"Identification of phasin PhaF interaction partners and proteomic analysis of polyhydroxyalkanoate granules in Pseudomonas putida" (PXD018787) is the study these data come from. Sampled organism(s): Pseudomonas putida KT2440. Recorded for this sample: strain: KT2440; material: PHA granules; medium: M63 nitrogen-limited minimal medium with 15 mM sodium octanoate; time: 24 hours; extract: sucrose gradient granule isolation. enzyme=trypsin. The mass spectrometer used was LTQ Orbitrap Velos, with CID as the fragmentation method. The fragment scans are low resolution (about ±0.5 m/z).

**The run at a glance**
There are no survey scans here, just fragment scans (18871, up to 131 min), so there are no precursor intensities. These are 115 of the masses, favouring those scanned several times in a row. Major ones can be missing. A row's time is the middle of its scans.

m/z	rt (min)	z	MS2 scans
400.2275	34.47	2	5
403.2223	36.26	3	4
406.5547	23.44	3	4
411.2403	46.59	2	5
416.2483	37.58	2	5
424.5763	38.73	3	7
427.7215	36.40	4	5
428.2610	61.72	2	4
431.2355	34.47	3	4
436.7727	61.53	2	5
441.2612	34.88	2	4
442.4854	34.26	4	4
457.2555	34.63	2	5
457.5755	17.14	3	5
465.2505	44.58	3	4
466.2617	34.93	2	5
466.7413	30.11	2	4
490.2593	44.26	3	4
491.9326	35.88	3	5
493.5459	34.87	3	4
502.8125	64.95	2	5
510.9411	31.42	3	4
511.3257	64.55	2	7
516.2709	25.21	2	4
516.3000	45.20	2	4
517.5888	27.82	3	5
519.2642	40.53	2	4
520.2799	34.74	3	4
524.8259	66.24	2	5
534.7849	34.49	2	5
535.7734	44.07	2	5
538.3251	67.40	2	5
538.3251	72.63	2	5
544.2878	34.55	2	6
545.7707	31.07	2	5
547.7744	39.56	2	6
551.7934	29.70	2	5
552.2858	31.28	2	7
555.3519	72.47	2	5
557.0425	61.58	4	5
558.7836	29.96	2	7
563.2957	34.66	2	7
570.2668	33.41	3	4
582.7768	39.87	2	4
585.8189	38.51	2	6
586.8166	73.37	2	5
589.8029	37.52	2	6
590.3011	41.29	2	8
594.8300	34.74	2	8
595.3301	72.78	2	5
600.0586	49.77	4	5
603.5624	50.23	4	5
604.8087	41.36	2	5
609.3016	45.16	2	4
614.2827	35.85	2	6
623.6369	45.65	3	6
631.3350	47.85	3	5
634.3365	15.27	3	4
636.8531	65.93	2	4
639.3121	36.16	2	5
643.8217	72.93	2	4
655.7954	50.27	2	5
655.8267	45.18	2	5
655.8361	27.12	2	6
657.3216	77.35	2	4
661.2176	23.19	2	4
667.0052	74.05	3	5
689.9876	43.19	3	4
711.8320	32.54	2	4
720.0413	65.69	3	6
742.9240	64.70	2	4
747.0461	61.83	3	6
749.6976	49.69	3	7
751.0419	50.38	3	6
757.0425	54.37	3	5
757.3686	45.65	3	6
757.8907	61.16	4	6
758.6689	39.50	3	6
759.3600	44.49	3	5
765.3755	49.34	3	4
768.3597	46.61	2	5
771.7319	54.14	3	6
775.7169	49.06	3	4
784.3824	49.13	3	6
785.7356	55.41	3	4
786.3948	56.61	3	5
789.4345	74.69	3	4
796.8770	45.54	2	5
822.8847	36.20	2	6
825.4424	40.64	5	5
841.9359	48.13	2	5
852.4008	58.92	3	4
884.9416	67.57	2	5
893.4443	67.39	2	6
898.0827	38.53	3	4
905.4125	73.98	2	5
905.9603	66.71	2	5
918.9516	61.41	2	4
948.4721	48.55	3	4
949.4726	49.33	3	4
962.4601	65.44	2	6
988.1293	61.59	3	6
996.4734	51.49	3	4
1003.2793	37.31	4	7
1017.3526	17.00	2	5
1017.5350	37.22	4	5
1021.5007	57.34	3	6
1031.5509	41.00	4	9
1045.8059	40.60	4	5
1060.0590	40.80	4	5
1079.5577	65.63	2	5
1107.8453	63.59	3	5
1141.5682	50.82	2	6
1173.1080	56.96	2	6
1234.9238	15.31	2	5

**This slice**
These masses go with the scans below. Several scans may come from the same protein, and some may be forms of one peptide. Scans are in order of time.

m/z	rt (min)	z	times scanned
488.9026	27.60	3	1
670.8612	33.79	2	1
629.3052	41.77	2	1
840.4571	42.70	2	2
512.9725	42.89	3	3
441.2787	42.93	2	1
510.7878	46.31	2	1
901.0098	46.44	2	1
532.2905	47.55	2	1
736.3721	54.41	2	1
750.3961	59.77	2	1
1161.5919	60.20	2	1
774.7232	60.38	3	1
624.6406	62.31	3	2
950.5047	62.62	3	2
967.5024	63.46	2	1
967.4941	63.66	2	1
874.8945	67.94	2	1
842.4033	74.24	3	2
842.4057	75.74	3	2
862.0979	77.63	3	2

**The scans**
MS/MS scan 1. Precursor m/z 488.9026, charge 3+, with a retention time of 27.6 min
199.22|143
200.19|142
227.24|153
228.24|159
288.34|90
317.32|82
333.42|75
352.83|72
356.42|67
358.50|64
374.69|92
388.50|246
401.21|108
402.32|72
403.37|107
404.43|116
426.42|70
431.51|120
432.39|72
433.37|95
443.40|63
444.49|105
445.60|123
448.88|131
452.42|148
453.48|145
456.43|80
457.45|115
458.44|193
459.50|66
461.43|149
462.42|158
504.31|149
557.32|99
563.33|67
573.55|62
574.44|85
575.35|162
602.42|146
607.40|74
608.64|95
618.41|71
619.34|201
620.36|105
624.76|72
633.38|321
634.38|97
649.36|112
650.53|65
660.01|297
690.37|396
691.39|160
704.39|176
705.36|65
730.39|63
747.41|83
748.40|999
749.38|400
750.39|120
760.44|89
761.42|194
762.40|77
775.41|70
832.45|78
Fragment assignments:
633.38	y5
317.32	y5(2+)
704.39	y6 +A
352.83	y6(2+)
775.41	y7 +A
388.50	y7(2+)
433.37	b3 +RFE
504.31	b4 +A
575.35	b5 +A
288.34	b5(2+)
690.37	b6 +D
761.42	b7 +A
832.45	b8 +A
602.42	b11(2+) +YHA
660.01	b12(2+) +D
557.32	b5-18
634.38	y5 iso1
691.39	b6 iso1
705.36	y6 iso1
762.40	b7 iso1
Top hit: RFEAADAAYHADK
Assignment confidence: 0.90
Also possible: none in contention

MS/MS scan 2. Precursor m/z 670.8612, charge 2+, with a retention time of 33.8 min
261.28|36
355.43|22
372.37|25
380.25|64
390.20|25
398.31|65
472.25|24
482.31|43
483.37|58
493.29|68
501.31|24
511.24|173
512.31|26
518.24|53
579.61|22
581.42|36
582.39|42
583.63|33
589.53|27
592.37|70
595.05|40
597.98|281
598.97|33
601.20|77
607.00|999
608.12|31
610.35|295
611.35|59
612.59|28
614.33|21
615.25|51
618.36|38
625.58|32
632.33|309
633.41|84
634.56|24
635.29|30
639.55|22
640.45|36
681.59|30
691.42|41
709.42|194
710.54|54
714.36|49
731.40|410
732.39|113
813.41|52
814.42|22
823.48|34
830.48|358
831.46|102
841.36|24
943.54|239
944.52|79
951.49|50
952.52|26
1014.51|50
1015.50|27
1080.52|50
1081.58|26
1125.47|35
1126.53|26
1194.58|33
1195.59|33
Fragment assignments:
261.28	y2 +NK
390.20	y3 +E
518.24	y4 +Q
632.33	y5 +N
731.40	y6 +V
830.48	y7 +V
943.54	y8 +L
472.25	y8(2+)
1014.51	y9 +A
607.00	y11(2+) +PT
398.31	b5
511.24	b6 +L
610.35	b7 +V
709.42	b8 +V
823.48	b9 +N
951.49	b10 +Q
1080.52	b11 +E
1194.58	b12 +N
501.31	y4-17
614.33	y5-18
615.25	y5-17
714.36	y6-17
813.41	y7-17
597.98	y11-18(2+)
380.25	b5-18
493.29	b6-18
592.37	b7-18
691.42	b8-18
582.39	a7
512.31	b6 iso1
611.35	b7 iso1
633.41	y5 iso1
710.54	b8 iso1
732.39	y6 iso1
814.42	y7-17 iso1
831.46	y7 iso1
944.52	y8 iso1
952.52	b10 iso1
1015.50	y9 iso1
1081.58	b11 iso1
Top hit: GAPTALVVNQENK
Assignment confidence: 0.99
Also possible: none in contention

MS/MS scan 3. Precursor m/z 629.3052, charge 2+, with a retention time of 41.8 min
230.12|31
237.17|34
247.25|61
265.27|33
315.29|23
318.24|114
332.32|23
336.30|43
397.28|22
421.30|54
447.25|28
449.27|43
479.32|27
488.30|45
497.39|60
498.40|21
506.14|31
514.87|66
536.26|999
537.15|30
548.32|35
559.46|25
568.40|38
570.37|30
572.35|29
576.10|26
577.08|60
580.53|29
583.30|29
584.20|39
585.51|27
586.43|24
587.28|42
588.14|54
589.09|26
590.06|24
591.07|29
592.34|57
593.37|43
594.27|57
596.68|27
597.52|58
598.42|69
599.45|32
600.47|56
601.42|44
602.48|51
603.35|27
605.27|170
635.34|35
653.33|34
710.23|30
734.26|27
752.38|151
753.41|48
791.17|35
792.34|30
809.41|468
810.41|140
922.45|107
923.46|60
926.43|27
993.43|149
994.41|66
Fragment assignments:
332.32	y3 +QGK
447.25	y4 +D
548.32	y5 +T
605.27	y6 +G
752.38	y7 +F
809.41	y8 +G
922.45	y9 +L
993.43	y10 +A
449.27	b4
653.33	b6 +GF
926.43	b9 +GTD
587.28	y6-18
318.24	b3-18
635.34	b6-18
237.17	a2
421.30	a4
753.41	y7 iso1
810.41	y8 iso1
923.46	y9 iso1
994.41	y10 iso1
Top hit: YTALGFGTDQGK
Assignment confidence: 0.99
Also possible: none in contention

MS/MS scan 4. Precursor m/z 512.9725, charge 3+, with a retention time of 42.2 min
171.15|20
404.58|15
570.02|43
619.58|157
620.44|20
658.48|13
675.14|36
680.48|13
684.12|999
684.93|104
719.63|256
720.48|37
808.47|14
Fragment assignments:
658.48	y6
570.02	y10(2+)
619.58	y11(2+) +V
684.12	y12(2+) +E
719.63	y13(2+) +A
171.15	b2 +VA
675.14	y12-18(2+)
Top hit: VAEVRPQVN[+0.9840]GIILK
Assignment confidence: 0.80
Also possible: something else [0.20]

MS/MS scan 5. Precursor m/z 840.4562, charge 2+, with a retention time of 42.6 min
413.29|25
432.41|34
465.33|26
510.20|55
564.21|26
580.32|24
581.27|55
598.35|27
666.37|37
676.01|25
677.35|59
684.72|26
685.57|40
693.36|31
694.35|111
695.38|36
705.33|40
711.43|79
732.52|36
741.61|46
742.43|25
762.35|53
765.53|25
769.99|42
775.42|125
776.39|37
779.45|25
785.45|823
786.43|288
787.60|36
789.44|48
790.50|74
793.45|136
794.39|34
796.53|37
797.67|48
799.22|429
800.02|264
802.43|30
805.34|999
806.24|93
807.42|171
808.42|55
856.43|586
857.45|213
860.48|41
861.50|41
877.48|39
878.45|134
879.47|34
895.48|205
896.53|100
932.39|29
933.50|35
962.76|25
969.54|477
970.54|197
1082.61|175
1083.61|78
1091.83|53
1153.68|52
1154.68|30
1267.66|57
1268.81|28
Fragment assignments:
785.45	y7
856.43	y8 +A
969.54	y9 +L
1082.61	y10 +I
1153.68	y11 +A
1267.66	y12 +N
805.34	y16(2+)
413.29	b5
598.35	b7 +NA
711.43	b8 +I
895.48	b10 +LA
510.20	b6-17
580.32	b7-18
581.27	b7-17
693.36	b8-18
694.35	b8-17
807.42	b9-17
877.48	b10-18
878.45	b10-17
695.38	b8-17 iso1
786.43	y7 iso1
808.42	b9-17 iso1
857.45	y8 iso1
879.47	b10-17 iso1
896.53	b10 iso1
970.54	y9 iso1
1083.61	y10 iso1
1154.68	y11 iso1
1268.81	y12 iso1
Top hit: AGVNANAILAPQQGVTR
Assignment confidence: 0.99
Also possible: none in contention

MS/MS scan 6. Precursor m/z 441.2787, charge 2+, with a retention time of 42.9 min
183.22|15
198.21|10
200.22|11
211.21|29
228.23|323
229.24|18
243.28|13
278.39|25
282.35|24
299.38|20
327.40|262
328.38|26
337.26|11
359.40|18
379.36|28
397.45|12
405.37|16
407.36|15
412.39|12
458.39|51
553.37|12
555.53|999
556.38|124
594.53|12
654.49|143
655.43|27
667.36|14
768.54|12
Fragment assignments:
458.39	y4
555.53	y5 +P
278.39	y5(2+)
654.49	y6 +V
228.23	b2 +LN
327.40	b3 +V
211.21	b2-17
556.38	y5 iso1
655.43	y6 iso1
Top hit: LNVPVALR
Assignment confidence: 0.99
Also possible: none in contention

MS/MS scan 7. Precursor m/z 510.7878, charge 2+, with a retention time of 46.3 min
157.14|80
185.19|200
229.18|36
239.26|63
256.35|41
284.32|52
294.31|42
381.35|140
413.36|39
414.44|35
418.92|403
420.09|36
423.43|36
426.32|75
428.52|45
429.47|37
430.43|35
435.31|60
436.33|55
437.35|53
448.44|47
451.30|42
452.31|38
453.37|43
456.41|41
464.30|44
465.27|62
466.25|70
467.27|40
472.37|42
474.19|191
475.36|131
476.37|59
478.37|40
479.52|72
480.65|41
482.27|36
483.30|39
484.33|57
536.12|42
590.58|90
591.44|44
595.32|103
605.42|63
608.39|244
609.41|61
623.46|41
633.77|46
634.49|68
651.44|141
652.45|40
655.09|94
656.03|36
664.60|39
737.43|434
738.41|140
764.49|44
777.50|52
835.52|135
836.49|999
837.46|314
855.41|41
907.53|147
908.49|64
Fragment assignments:
294.31	y2 +FK
381.35	y3 +S
608.39	y5 +NL
737.43	y6 +E
836.49	y7 +V
418.92	y7(2+)
907.53	y8 +A
185.19	b2 +LA
284.32	b3 +V
413.36	b4 +E
623.46	b6-17
157.14	a2
609.41	y5 iso1
738.41	y6 iso1
837.46	y7 iso1
908.49	y8 iso1
Top hit: LAVENLSFK
Assignment confidence: 0.99
Also possible: none in contention

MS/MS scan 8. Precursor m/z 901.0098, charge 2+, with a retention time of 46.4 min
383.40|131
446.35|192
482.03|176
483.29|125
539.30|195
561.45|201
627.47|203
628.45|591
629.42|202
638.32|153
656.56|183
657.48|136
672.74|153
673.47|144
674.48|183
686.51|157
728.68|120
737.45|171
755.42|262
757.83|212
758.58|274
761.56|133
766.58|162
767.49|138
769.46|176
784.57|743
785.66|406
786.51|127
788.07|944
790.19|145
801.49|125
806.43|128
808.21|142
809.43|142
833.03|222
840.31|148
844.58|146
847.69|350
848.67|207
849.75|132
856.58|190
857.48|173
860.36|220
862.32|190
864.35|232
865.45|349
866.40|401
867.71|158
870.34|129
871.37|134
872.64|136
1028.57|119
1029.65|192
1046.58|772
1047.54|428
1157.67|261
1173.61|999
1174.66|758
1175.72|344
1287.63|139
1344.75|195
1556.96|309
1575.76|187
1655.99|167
Fragment assignments:
628.45	y6
784.57	y7 +R
1046.58	y9 +YV
1174.66	y10 +Q
1287.63	y11 +L
1344.75	y12 +G
788.07	y14(2+) +TE
844.58	y15(2+) +I
627.47	b6
755.42	b7 +Q
1173.61	b10 +YVR
1028.57	y9-18
1029.65	y9-17
1157.67	y10-17
737.45	b7-18 or y13(2+)
629.42	y6 iso1
785.66	y7 iso1
1047.54	y9 iso1
1175.72	y10 iso1
Top hit: LITEGLQYVRPGVEVK
Assignment confidence: 0.99
Also possible: none in contention

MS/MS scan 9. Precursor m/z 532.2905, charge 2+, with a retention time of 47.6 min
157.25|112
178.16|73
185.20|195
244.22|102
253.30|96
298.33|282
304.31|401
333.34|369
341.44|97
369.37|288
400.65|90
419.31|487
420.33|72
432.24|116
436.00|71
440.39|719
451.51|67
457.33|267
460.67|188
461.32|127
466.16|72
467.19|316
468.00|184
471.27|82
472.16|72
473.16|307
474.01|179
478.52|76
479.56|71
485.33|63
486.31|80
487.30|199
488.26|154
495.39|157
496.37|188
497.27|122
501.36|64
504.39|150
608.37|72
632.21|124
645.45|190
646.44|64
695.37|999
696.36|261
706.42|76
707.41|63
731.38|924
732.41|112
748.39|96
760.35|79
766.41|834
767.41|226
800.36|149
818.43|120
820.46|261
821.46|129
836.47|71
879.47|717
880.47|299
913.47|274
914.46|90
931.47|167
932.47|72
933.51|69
Fragment assignments:
304.31	y2 +ER
419.31	y3 +D
695.37	y5 +YL
766.41	y6 +A
879.47	y7 +I
440.39	y7(2+)
185.20	b2 +AI
298.33	b3 +I
369.37	b4 +A
645.45	b6 +YL
760.35	b7 +D
748.39	y6-18
504.39	a5
157.25	a2 or y1-18
420.33	y3 iso1
646.44	b6 iso1
696.36	y5 iso1
767.41	y6 iso1
880.47	y7 iso1
Top hit: AIIAYLDER
Assignment confidence: 0.99
Also possible: none in contention

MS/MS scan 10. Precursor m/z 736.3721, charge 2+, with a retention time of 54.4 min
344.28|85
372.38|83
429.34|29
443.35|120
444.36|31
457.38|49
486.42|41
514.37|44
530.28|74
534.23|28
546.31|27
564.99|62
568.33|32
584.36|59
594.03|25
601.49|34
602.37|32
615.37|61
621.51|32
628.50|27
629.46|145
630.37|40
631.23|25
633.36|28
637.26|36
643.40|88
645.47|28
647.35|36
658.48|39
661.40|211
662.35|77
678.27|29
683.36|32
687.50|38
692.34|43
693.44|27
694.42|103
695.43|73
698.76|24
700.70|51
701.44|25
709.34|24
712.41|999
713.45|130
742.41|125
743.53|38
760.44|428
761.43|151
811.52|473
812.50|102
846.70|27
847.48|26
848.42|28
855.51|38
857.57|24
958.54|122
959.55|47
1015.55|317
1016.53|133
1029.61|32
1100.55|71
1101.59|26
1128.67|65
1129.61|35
Fragment assignments:
372.38	y3 +PQK
443.35	y4 +A
615.37	y6 +GD
712.41	y7 +P
811.52	y8 +V
958.54	y9 +F
1015.55	y10 +G
1128.67	y11 +L
344.28	b3 +DDI
457.38	b4 +L
514.37	b5 +G
661.40	b6 +F
760.44	b7 +V
857.57	b8 +P
1029.61	b10 +GD
1100.55	b11 +A
694.42	y7-18
643.40	b6-18
742.41	b7-18
429.34	a4
633.36	a6
444.36	y4 iso1
662.35	b6 iso1
713.45	y7 iso1
743.53	b7-18 iso1
761.43	b7 iso1
812.50	y8 iso1
959.55	y9 iso1
1016.53	y10 iso1
1101.59	b11 iso1
1129.61	y11 iso1
Top hit: DDILGFVPGDAPQK
Assignment confidence: 0.99
Also possible: none in contention

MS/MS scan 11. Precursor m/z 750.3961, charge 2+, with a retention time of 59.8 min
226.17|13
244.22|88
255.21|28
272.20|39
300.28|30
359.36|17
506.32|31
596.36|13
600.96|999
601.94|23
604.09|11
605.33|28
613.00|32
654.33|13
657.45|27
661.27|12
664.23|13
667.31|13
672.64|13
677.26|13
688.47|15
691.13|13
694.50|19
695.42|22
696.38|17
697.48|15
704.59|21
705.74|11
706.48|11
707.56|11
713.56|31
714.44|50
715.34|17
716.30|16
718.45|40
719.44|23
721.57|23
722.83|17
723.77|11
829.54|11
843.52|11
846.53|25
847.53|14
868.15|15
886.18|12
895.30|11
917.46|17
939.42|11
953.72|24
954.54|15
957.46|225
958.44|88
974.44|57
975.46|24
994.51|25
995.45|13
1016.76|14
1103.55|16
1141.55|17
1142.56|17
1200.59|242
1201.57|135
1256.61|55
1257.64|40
Fragment assignments:
244.22	y2 +PK
506.32	y4 +FD
605.33	y5 +V
718.45	y6 +L
846.53	y7 +Q
974.44	y9 +GA
1200.59	y11 +PE
600.96	y11(2+)
657.45	y12(2+) +L
300.28	b2 +WL
994.51	b9
1256.61	b11 +FD
957.46	y9-17
272.20	a2
719.44	y6 iso1
847.53	y7 iso1
958.44	y9-17 iso1
975.46	y9 iso1
995.45	b9 iso1
1201.57	y11 iso1
1257.64	b11 iso1
Top hit: WLPEGAQLVFDPK
Assignment confidence: 0.99
Also possible: none in contention

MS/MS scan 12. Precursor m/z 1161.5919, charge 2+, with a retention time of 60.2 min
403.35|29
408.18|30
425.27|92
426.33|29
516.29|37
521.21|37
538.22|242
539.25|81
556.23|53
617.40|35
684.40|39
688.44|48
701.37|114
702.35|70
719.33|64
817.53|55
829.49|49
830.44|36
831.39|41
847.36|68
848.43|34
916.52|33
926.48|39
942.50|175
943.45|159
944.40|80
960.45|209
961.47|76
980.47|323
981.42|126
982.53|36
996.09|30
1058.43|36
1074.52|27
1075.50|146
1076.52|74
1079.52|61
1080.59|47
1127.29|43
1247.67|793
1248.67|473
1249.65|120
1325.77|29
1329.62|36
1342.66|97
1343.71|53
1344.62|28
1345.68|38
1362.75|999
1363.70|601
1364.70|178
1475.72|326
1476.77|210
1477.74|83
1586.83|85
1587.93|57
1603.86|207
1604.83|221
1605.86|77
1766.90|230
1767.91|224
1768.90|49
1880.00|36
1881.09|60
Fragment assignments:
403.35	y4
516.29	y5 +L
617.40	y6 +T
688.44	y7 +A
817.53	y8 +E
980.47	y9 +Y
1079.52	y10 +V
1247.67	y12 +PA
1362.75	y13 +D
1475.72	y14 +I
1603.86	y15 +Q
1766.90	y16 +Y
1880.00	y17 +L
556.23	b5
719.33	b6 +Y
847.36	b7 +Q
960.45	b8 +I
1075.50	b9 +D
1342.66	b12 +PAV
1345.68	y13-17
1586.83	y15-17
425.27	b4-18
538.22	b5-18
701.37	b6-18
829.49	b7-18
942.50	b8-18
1058.43	b9-17
1325.77	b12-17
426.33	b4-18 iso1
848.43	b7 iso1
961.47	b8 iso1
981.42	y9 iso1
1076.52	b9 iso1
1080.59	y10 iso1
1248.67	y12 iso1
1343.71	b12 iso1
1363.70	y13 iso1
1476.77	y14 iso1
1587.93	y15-17 iso1
1604.83	y15 iso1
1767.91	y16 iso1
Top hit: EGQQLYQIDPAVYEATLANAK
Assignment confidence: 0.90
Also possible: none in contention

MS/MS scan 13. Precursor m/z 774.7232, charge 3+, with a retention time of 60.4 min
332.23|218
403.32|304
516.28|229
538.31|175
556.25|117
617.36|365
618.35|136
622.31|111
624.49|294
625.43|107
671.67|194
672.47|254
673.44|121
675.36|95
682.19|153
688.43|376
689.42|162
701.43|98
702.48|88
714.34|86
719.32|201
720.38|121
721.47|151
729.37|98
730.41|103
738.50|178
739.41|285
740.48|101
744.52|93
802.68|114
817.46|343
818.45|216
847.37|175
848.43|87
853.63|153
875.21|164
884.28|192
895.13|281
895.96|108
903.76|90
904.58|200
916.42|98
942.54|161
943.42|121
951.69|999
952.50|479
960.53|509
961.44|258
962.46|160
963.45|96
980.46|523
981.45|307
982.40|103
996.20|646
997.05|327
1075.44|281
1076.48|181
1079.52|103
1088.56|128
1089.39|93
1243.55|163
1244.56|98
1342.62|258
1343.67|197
Same neutral mass as scan 12, at another charge and at about the same time. The peaks in common include that scan's b9, b12, y4, y5, y6, y7, y8 and y9.
Fragment assignments:
332.23	y3 +NAK
403.32	y4 +A
516.28	y5 +L
617.36	y6 +T
688.43	y7 +A
817.46	y8 +E
980.46	y9 +Y
624.49	y12(2+) +PAV
682.19	y13(2+) +D
738.50	y14(2+) +I
802.68	y15(2+) +Q
884.28	y16(2+) +Y
556.25	b5
719.32	b6 +Y
847.37	b7 +Q
1075.44	b9 +ID
1243.55	b11 +PA
622.31	b11(2+)
1342.62	b12 +V
853.63	b15(2+) +YEA
996.20	b18(2+) +TLA
701.43	b6-18
942.54	b8-18
744.52	b13-18(2+)
895.13	b16-18(2+)
951.69	b17-18(2+)
960.53	b17(2+) or b8
1079.52	y10 or b20-18(2+)
618.35	y6 iso1
689.42	y7 iso1
720.38	b6 iso1
818.45	y8 iso1
848.43	b7 iso1
981.45	y9 iso1
1076.48	b9 iso1
1244.56	b11 iso1
1343.67	b12 iso1
Top hit: EGQQLYQIDPAVYEATLANAK
Assignment confidence: 0.99
Also possible: none in contention

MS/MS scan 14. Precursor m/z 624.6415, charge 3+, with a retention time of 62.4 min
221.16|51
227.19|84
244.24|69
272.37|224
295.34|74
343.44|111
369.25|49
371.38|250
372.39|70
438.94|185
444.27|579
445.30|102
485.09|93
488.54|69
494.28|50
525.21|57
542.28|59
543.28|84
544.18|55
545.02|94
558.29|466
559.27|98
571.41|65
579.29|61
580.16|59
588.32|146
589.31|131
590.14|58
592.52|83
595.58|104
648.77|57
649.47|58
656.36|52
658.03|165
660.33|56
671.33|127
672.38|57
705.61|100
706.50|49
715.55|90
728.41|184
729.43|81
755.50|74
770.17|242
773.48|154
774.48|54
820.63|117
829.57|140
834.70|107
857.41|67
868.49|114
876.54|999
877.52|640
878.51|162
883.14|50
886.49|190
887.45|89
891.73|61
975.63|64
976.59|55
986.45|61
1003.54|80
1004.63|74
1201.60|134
Fragment assignments:
444.27	y4
558.29	y5 +N
671.33	y6 +L
728.41	y7 +G
857.41	y8 +E
986.45	y9 +E
829.57	y15(2+)
660.33	b6
773.48	b7 +L
886.49	b8 +I
1201.60	b11 +EEG
658.03	b12(2+) +L
820.63	y15-18(2+)
755.50	b7-18
868.49	b8-18
592.52	b11-18(2+)
244.24	a3
445.30	y4 iso1
559.27	y5 iso1
672.38	y6 iso1
729.43	y7 iso1
774.48	b7 iso1
887.45	b8 iso1
Top hit: TLGSDWLIEEGLNPGDR
Assignment confidence: 0.99
Also possible: none in contention

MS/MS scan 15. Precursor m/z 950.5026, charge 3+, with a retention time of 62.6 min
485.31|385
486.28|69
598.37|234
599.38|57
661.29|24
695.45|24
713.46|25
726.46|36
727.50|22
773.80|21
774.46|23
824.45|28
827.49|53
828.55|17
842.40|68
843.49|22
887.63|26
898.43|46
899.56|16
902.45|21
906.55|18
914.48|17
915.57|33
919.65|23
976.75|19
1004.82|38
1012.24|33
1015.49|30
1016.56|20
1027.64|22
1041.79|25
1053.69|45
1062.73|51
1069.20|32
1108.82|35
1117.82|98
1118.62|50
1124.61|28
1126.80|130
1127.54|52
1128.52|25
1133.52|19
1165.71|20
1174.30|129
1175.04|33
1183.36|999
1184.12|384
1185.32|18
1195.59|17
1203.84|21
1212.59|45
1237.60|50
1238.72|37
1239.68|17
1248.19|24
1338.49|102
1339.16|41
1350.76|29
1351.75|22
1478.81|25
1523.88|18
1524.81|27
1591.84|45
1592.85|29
Fragment assignments:
485.31	y4
598.37	y5 +I
726.46	y6 +Q
827.49	y7 +T
898.43	y8 +A
1027.64	y9 +E
1069.20	y20(2+)
1212.59	y23(2+) +GTE
1248.19	y24(2+) +A
713.46	b8
842.40	b9 +E
1237.60	b13
1350.76	b14 +L
1478.81	b15 +Q
1591.84	b16 +I
1062.73	b22(2+)
1126.80	b23(2+) +Q
1183.36	b24(2+) +I
1338.49	b27(2+) +PNV
695.45	b8-18
824.45	b9-18
1117.82	b23-18(2+)
1174.30	b24-18(2+)
486.28	y4 iso1
599.38	y5 iso1
727.50	y6 iso1
828.55	y7 iso1
843.49	b9 iso1
899.56	y8 iso1
1238.72	b13 iso1
1351.75	b14 iso1
1592.85	b16 iso1
Top hit: GIIAAGTEEPNAILQIGSSEATQIPNVR
Assignment confidence: 0.99
Also possible: none in contention

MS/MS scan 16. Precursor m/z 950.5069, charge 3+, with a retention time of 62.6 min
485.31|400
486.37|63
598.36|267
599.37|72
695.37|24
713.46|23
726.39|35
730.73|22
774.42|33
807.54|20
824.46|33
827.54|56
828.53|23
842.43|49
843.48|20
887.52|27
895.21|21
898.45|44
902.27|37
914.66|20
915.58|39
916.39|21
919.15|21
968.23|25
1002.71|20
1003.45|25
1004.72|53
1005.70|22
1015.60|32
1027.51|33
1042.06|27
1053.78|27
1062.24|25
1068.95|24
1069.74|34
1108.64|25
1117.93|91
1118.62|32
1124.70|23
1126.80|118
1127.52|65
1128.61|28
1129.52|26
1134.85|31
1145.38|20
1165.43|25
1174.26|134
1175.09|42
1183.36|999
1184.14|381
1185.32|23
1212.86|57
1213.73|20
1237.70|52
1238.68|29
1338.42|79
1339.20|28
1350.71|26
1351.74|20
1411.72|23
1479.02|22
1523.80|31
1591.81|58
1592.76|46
Same precursor as scan 15 and at about the same time. Recurring here: scan 15's b24(2+), y4, y5, y6, y7, y8, y9 and y23(2+).
Fragment assignments:
485.31	y4
598.36	y5 +I
726.39	y6 +Q
827.54	y7 +T
898.45	y8 +A
1027.51	y9 +E
1004.72	y19(2+)
1212.86	y23(2+)
713.46	b8
842.43	b9 +E
1237.70	b13
1350.71	b14 +L
1591.81	b16 +QI
1126.80	b23(2+)
1183.36	b24(2+) +I
695.37	b8-18
824.46	b9-18
1174.26	b24-18(2+)
1117.93	b23-18(2+) or b23-17(2+)
486.37	y4 iso1
599.37	y5 iso1
828.53	y7 iso1
843.48	b9 iso1
1238.68	b13 iso1
1351.74	b14 iso1
1592.76	b16 iso1
Top hit: GIIAAGTEEPNAILQIGSSEATQIPNVR
Assignment confidence: 0.90
Also possible: none in contention

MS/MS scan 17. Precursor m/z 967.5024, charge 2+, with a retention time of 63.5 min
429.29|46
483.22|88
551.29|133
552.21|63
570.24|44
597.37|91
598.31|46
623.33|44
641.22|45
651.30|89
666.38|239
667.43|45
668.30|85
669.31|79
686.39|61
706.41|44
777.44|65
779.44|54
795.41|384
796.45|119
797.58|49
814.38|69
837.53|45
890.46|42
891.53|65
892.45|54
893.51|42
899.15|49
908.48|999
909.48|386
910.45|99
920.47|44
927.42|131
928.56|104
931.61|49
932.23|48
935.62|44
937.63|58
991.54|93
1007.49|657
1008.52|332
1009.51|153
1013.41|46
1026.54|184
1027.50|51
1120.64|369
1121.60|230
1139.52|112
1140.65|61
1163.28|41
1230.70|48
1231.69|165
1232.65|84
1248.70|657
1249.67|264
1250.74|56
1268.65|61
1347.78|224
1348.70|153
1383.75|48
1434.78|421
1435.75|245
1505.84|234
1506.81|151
Fragment assignments:
551.29	y5
666.38	y6 +D
795.41	y7 +E
908.48	y8 +L
1007.49	y9 +V
1120.64	y10 +L
1248.70	y11 +Q
1347.78	y12 +V
1434.78	y13 +S
1505.84	y14 +A
932.23	y18(2+)
429.29	b5
686.39	b8 +ASV
814.38	b9 +Q
927.42	b10 +L
1026.54	b11 +V
1139.52	b12 +L
1268.65	b13 +E
1383.75	b14 +D
777.44	y7-18
890.46	y8-18
891.53	y8-17
1230.70	y11-18
1231.69	y11-17
483.22	b6-17
570.24	b7-17
668.30	b8-18
552.21	y5 iso1
667.43	y6 iso1
796.45	y7 iso1
909.48	y8 iso1
1008.52	y9 iso1
1027.50	b11 iso1
1140.65	b12 iso1
1232.65	y11-17 iso1
1249.67	y11 iso1
1348.70	y12 iso1
1435.75	y13 iso1
1506.81	y14 iso1
Top hit: AGDNAASVQLVLEDGSLFK
Assignment confidence: 0.90
Also possible: none in contention

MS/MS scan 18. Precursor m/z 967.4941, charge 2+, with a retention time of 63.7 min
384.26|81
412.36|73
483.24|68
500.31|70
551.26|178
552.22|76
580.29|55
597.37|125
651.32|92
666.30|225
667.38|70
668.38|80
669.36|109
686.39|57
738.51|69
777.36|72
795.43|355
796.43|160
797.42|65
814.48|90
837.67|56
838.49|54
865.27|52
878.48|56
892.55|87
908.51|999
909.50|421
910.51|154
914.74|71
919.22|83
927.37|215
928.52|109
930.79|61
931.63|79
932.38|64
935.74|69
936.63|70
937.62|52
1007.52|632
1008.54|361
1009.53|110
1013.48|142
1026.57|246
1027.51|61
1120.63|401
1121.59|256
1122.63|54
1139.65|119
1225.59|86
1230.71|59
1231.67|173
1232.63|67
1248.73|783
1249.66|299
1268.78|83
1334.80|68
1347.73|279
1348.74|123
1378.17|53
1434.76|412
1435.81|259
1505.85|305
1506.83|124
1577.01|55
The same precursor as scan 17 and at about the same time. Shared peaks include that scan's y7, y8, y9, y10, y11, y12, y13 and y14.
Fragment assignments:
551.26	y5
666.30	y6 +D
795.43	y7 +E
908.51	y8 +L
1007.52	y9 +V
1120.63	y10 +L
1248.73	y11 +Q
1347.73	y12 +V
1434.76	y13 +S
1505.85	y14 +A
1577.01	y15 +A
500.31	b6
686.39	b8 +SV
814.48	b9 +Q
927.37	b10 +L
1026.57	b11 +V
1139.65	b12 +L
1268.78	b13 +E
777.36	y7-18
1230.71	y11-18
1231.67	y11-17
483.24	b6-17
668.38	b8-18
669.36	b8-17
552.22	y5 iso1
667.38	y6 iso1
796.43	y7 iso1
909.50	y8 iso1
928.52	b10 iso1
1008.54	y9 iso1
1027.51	b11 iso1
1232.63	y11-17 iso1
1249.66	y11 iso1
1348.74	y12 iso1
1435.81	y13 iso1
1506.83	y14 iso1
Top hit: AGDNAASVQLVLEDGSLFK
Assignment confidence: 0.99
Also possible: none in contention

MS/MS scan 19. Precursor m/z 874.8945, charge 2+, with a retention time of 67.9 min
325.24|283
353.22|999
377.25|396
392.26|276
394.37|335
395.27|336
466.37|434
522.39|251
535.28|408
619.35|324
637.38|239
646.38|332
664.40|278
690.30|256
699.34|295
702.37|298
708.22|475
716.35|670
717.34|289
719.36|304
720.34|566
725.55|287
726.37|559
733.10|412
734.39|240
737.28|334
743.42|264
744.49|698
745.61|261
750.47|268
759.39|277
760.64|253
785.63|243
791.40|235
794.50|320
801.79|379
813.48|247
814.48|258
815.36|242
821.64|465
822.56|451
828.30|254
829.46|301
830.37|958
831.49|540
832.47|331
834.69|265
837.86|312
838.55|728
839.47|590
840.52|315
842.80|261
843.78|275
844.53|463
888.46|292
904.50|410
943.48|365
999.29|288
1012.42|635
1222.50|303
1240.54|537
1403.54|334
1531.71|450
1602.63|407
Fragment assignments:
750.47	y6
1012.42	y8 +FD
737.28	b7
999.29	b9 +FD
1240.54	b11 +QI
1403.54	b12 +Y
1531.71	b13 +Q
1602.63	b14 +A
392.26	b3-17
1222.50	b11-18
Top hit: FFNDGGVFDQIYQAQ
Assignment confidence: 0.90
Also possible: none in contention

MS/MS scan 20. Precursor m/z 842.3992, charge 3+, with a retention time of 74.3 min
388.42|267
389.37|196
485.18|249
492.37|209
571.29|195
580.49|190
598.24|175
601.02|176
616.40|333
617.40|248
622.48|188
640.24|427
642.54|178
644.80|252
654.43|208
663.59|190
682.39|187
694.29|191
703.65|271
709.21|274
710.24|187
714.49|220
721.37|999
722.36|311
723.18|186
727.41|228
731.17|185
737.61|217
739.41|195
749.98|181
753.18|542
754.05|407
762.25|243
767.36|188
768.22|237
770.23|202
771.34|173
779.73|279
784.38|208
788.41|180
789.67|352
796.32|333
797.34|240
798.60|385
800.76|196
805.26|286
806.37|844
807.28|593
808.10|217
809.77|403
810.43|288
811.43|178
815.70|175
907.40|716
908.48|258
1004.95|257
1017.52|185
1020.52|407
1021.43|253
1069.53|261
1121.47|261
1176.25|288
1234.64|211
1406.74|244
Fragment assignments:
721.37	y7
907.40	y9 +AD
1020.52	y10 +I
616.40	b6
731.17	b7 +N[+0.9840]
788.41	b8 +G
1121.47	b11 +VYA
1406.74	b14 +LGD
753.18	b15(2+) +V
809.77	b16(2+) +I
1004.95	b20(2+)
1176.25	b24(2+)
485.18	b5-18
598.24	b6-18
770.23	b8-18
1069.53	b21(2+) or y22(2+)
1234.64	y12 or b12
722.36	y7 iso1
908.48	y9 iso1
1021.43	y10 iso1
Top hit: EC[+57.0215]VGGIN[+0.9840]GVYALGDVIADGFEGGVR
Assignment confidence: 0.95
Also possible: none in contention

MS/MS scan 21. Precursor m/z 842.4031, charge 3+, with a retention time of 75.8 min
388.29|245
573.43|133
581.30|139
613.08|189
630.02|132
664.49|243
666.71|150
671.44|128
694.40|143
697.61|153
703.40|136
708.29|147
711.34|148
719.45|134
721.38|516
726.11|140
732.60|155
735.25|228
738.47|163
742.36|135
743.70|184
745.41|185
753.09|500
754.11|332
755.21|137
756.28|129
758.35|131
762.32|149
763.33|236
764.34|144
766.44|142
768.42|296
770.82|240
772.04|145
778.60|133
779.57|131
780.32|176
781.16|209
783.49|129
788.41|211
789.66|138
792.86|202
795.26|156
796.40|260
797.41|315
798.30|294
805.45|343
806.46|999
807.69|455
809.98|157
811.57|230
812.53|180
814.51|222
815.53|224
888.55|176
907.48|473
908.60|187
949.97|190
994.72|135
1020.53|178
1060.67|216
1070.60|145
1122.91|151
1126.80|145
Fragment assignments:
388.29	y4
664.49	y6 +FE
721.38	y7 +G
907.48	y9 +AD
1020.53	y10 +I
738.47	y15(2+)
788.41	b8
809.98	b16(2+)
1126.80	b23(2+)
908.60	y9 iso1
Top hit: EC[+57.0215]VGGIN[+0.9840]GVYALGDVIADGFEGGVR
Assignment confidence: 0.45
Also possible: something else [0.55]

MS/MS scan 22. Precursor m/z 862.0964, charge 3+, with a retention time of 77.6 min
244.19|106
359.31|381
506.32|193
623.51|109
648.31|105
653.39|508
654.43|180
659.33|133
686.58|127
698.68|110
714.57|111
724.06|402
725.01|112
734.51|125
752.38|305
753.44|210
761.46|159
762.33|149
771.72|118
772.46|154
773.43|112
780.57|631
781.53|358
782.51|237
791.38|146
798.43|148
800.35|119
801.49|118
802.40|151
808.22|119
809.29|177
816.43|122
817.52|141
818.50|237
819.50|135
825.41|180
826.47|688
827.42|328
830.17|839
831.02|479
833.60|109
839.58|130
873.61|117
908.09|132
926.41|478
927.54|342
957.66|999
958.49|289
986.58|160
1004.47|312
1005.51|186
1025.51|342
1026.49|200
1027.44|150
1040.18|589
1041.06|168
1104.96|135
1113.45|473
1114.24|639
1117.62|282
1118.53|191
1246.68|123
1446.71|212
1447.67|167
Fragment assignments:
244.19	y2 +PK
359.31	y3 +D
506.32	y4 +F
653.39	y5 +F
752.38	y6 +V
839.58	y7 +S
926.41	y8 +S
1025.51	y9 +V
791.38	y14(2+)
761.46	b7
818.50	b8 +G
1004.47	b10 +SV
1117.62	b11 +I
1246.68	b12 +E
659.33	b13(2+) +A
1446.71	b14 +E
724.06	b14(2+)
780.57	b15(2+) +I
830.17	b16(2+) +V
873.61	b17(2+) +S
1040.18	b20(2+) +SVF
1113.45	b21(2+) +F
800.35	b8-18
986.58	b10-18
908.09	b18-18(2+)
957.66	b19-18(2+)
734.51	y13(2+) or y6-18
654.43	y5 iso1
819.50	b8 iso1
927.54	y8 iso1
1026.49	y9 iso1
1118.53	b11 iso1
1447.67	b14 iso1
Top hit: VYSPQADGSVIEAEIVSSVFFDPK
Assignment confidence: 0.99
Also possible: none in contention

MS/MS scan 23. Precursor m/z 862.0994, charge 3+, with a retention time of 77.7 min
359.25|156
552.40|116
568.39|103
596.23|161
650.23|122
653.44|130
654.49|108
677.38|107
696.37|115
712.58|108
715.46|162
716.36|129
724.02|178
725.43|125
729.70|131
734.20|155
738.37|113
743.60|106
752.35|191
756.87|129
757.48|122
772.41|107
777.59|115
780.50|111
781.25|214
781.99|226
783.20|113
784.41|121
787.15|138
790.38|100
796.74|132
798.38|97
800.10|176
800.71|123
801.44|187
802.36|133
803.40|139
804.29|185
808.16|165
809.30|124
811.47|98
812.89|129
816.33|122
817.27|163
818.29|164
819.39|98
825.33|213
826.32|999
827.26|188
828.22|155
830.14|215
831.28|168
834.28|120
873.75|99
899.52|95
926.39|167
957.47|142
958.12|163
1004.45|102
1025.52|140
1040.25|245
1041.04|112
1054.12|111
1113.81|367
The same precursor as scan 22 and at about the same time. The peaks in common include that scan's b16(2+), b20(2+), b21(2+), y3, y5, y6, y8 and y9.
Fragment assignments:
359.25	y3 +DPK
653.44	y5 +FF
752.35	y6 +V
926.39	y8 +SS
1025.52	y9 +V
818.29	b8
1004.45	b10 +SV
724.02	b14(2+)
780.50	b15(2+) +I
830.14	b16(2+) +V
1040.25	b20(2+)
1113.81	b21(2+) +F
819.39	b8 iso1
Top hit: VYSPQADGSVIEAEIVSSVFFDPK
Assignment confidence: 0.90
Also possible: none in contention

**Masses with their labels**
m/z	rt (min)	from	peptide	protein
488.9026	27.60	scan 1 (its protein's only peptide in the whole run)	RFEAADAAYHADK	putP (rests on one peptide)
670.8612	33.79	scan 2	GAPTALVVNQENK	ttgA
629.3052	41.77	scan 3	YTALGFGTDQGK	soxA
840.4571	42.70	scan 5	AGVNANAILAPQQGVTR	ttgA
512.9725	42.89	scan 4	VAEVRPQVN[+0.9840]GIILK (uncertain)	ttgA, if the peptide is right
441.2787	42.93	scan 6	LNVPVALR	GST N-terminal domain-containing protein (Q88LV5)
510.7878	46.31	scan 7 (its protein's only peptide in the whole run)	LAVENLSFK	DUF945 domain-containing protein (Q88NH9) (rests on one peptide)
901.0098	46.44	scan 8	LITEGLQYVRPGVEVK	ttgA
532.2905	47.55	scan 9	AIIAYLDER	GST N-terminal domain-containing protein (Q88LV5)
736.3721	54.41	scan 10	DDILGFVPGDAPQK	soxA
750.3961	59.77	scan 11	WLPEGAQLVFDPK	soxA
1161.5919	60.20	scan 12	EGQQLYQIDPAVYEATLANAK	ttgA
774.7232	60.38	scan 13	EGQQLYQIDPAVYEATLANAK	ttgA
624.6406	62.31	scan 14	TLGSDWLIEEGLNPGDR	ttgA
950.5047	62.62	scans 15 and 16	GIIAAGTEEPNAILQIGSSEATQIPNVR	soxA
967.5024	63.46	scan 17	AGDNAASVQLVLEDGSLFK	ttgA
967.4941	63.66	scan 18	AGDNAASVQLVLEDGSLFK	ttgA
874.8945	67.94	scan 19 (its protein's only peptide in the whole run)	FFNDGGVFDQIYQAQ	sbp-II (rests on one peptide)
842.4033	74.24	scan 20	EC[+57.0215]VGGIN[+0.9840]GVYALGDVIADGFEGGVR	soxA
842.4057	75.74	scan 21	EC[+57.0215]VGGIN[+0.9840]GVYALGDVIADGFEGGVR (only a guess)	soxA, if the peptide is right
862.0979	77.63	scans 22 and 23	VYSPQADGSVIEAEIVSSVFFDPK	soxA

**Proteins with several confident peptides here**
- Scans 2, 5, 8, 12, 13, 14, 17 and 18: 6 peptides of Probable efflux pump periplasmic linker TtgA (ttgA, Q88N30). These scans cover residues 86-106, 221-239, 283-299, 303-315 and 326-358 of its 384 residues. Scan 4 may belong here too.
- Scans 3, 10, 11, 15, 16, 20, 22 and 23: 6 peptides of Sarcosine oxidase subunit alpha (soxA, Q88R09). These scans cover residues 59-86, 442-455, 457-481, 553-564, 923-935 and 975-998 of its 1004 residues. Scan 21 may belong here too.
- Scans 6 and 9: 2 peptides of GST N-terminal domain-containing protein (PP_1822, Q88LV5). These scans cover residues 64-71 and 111-119 of its 123 residues.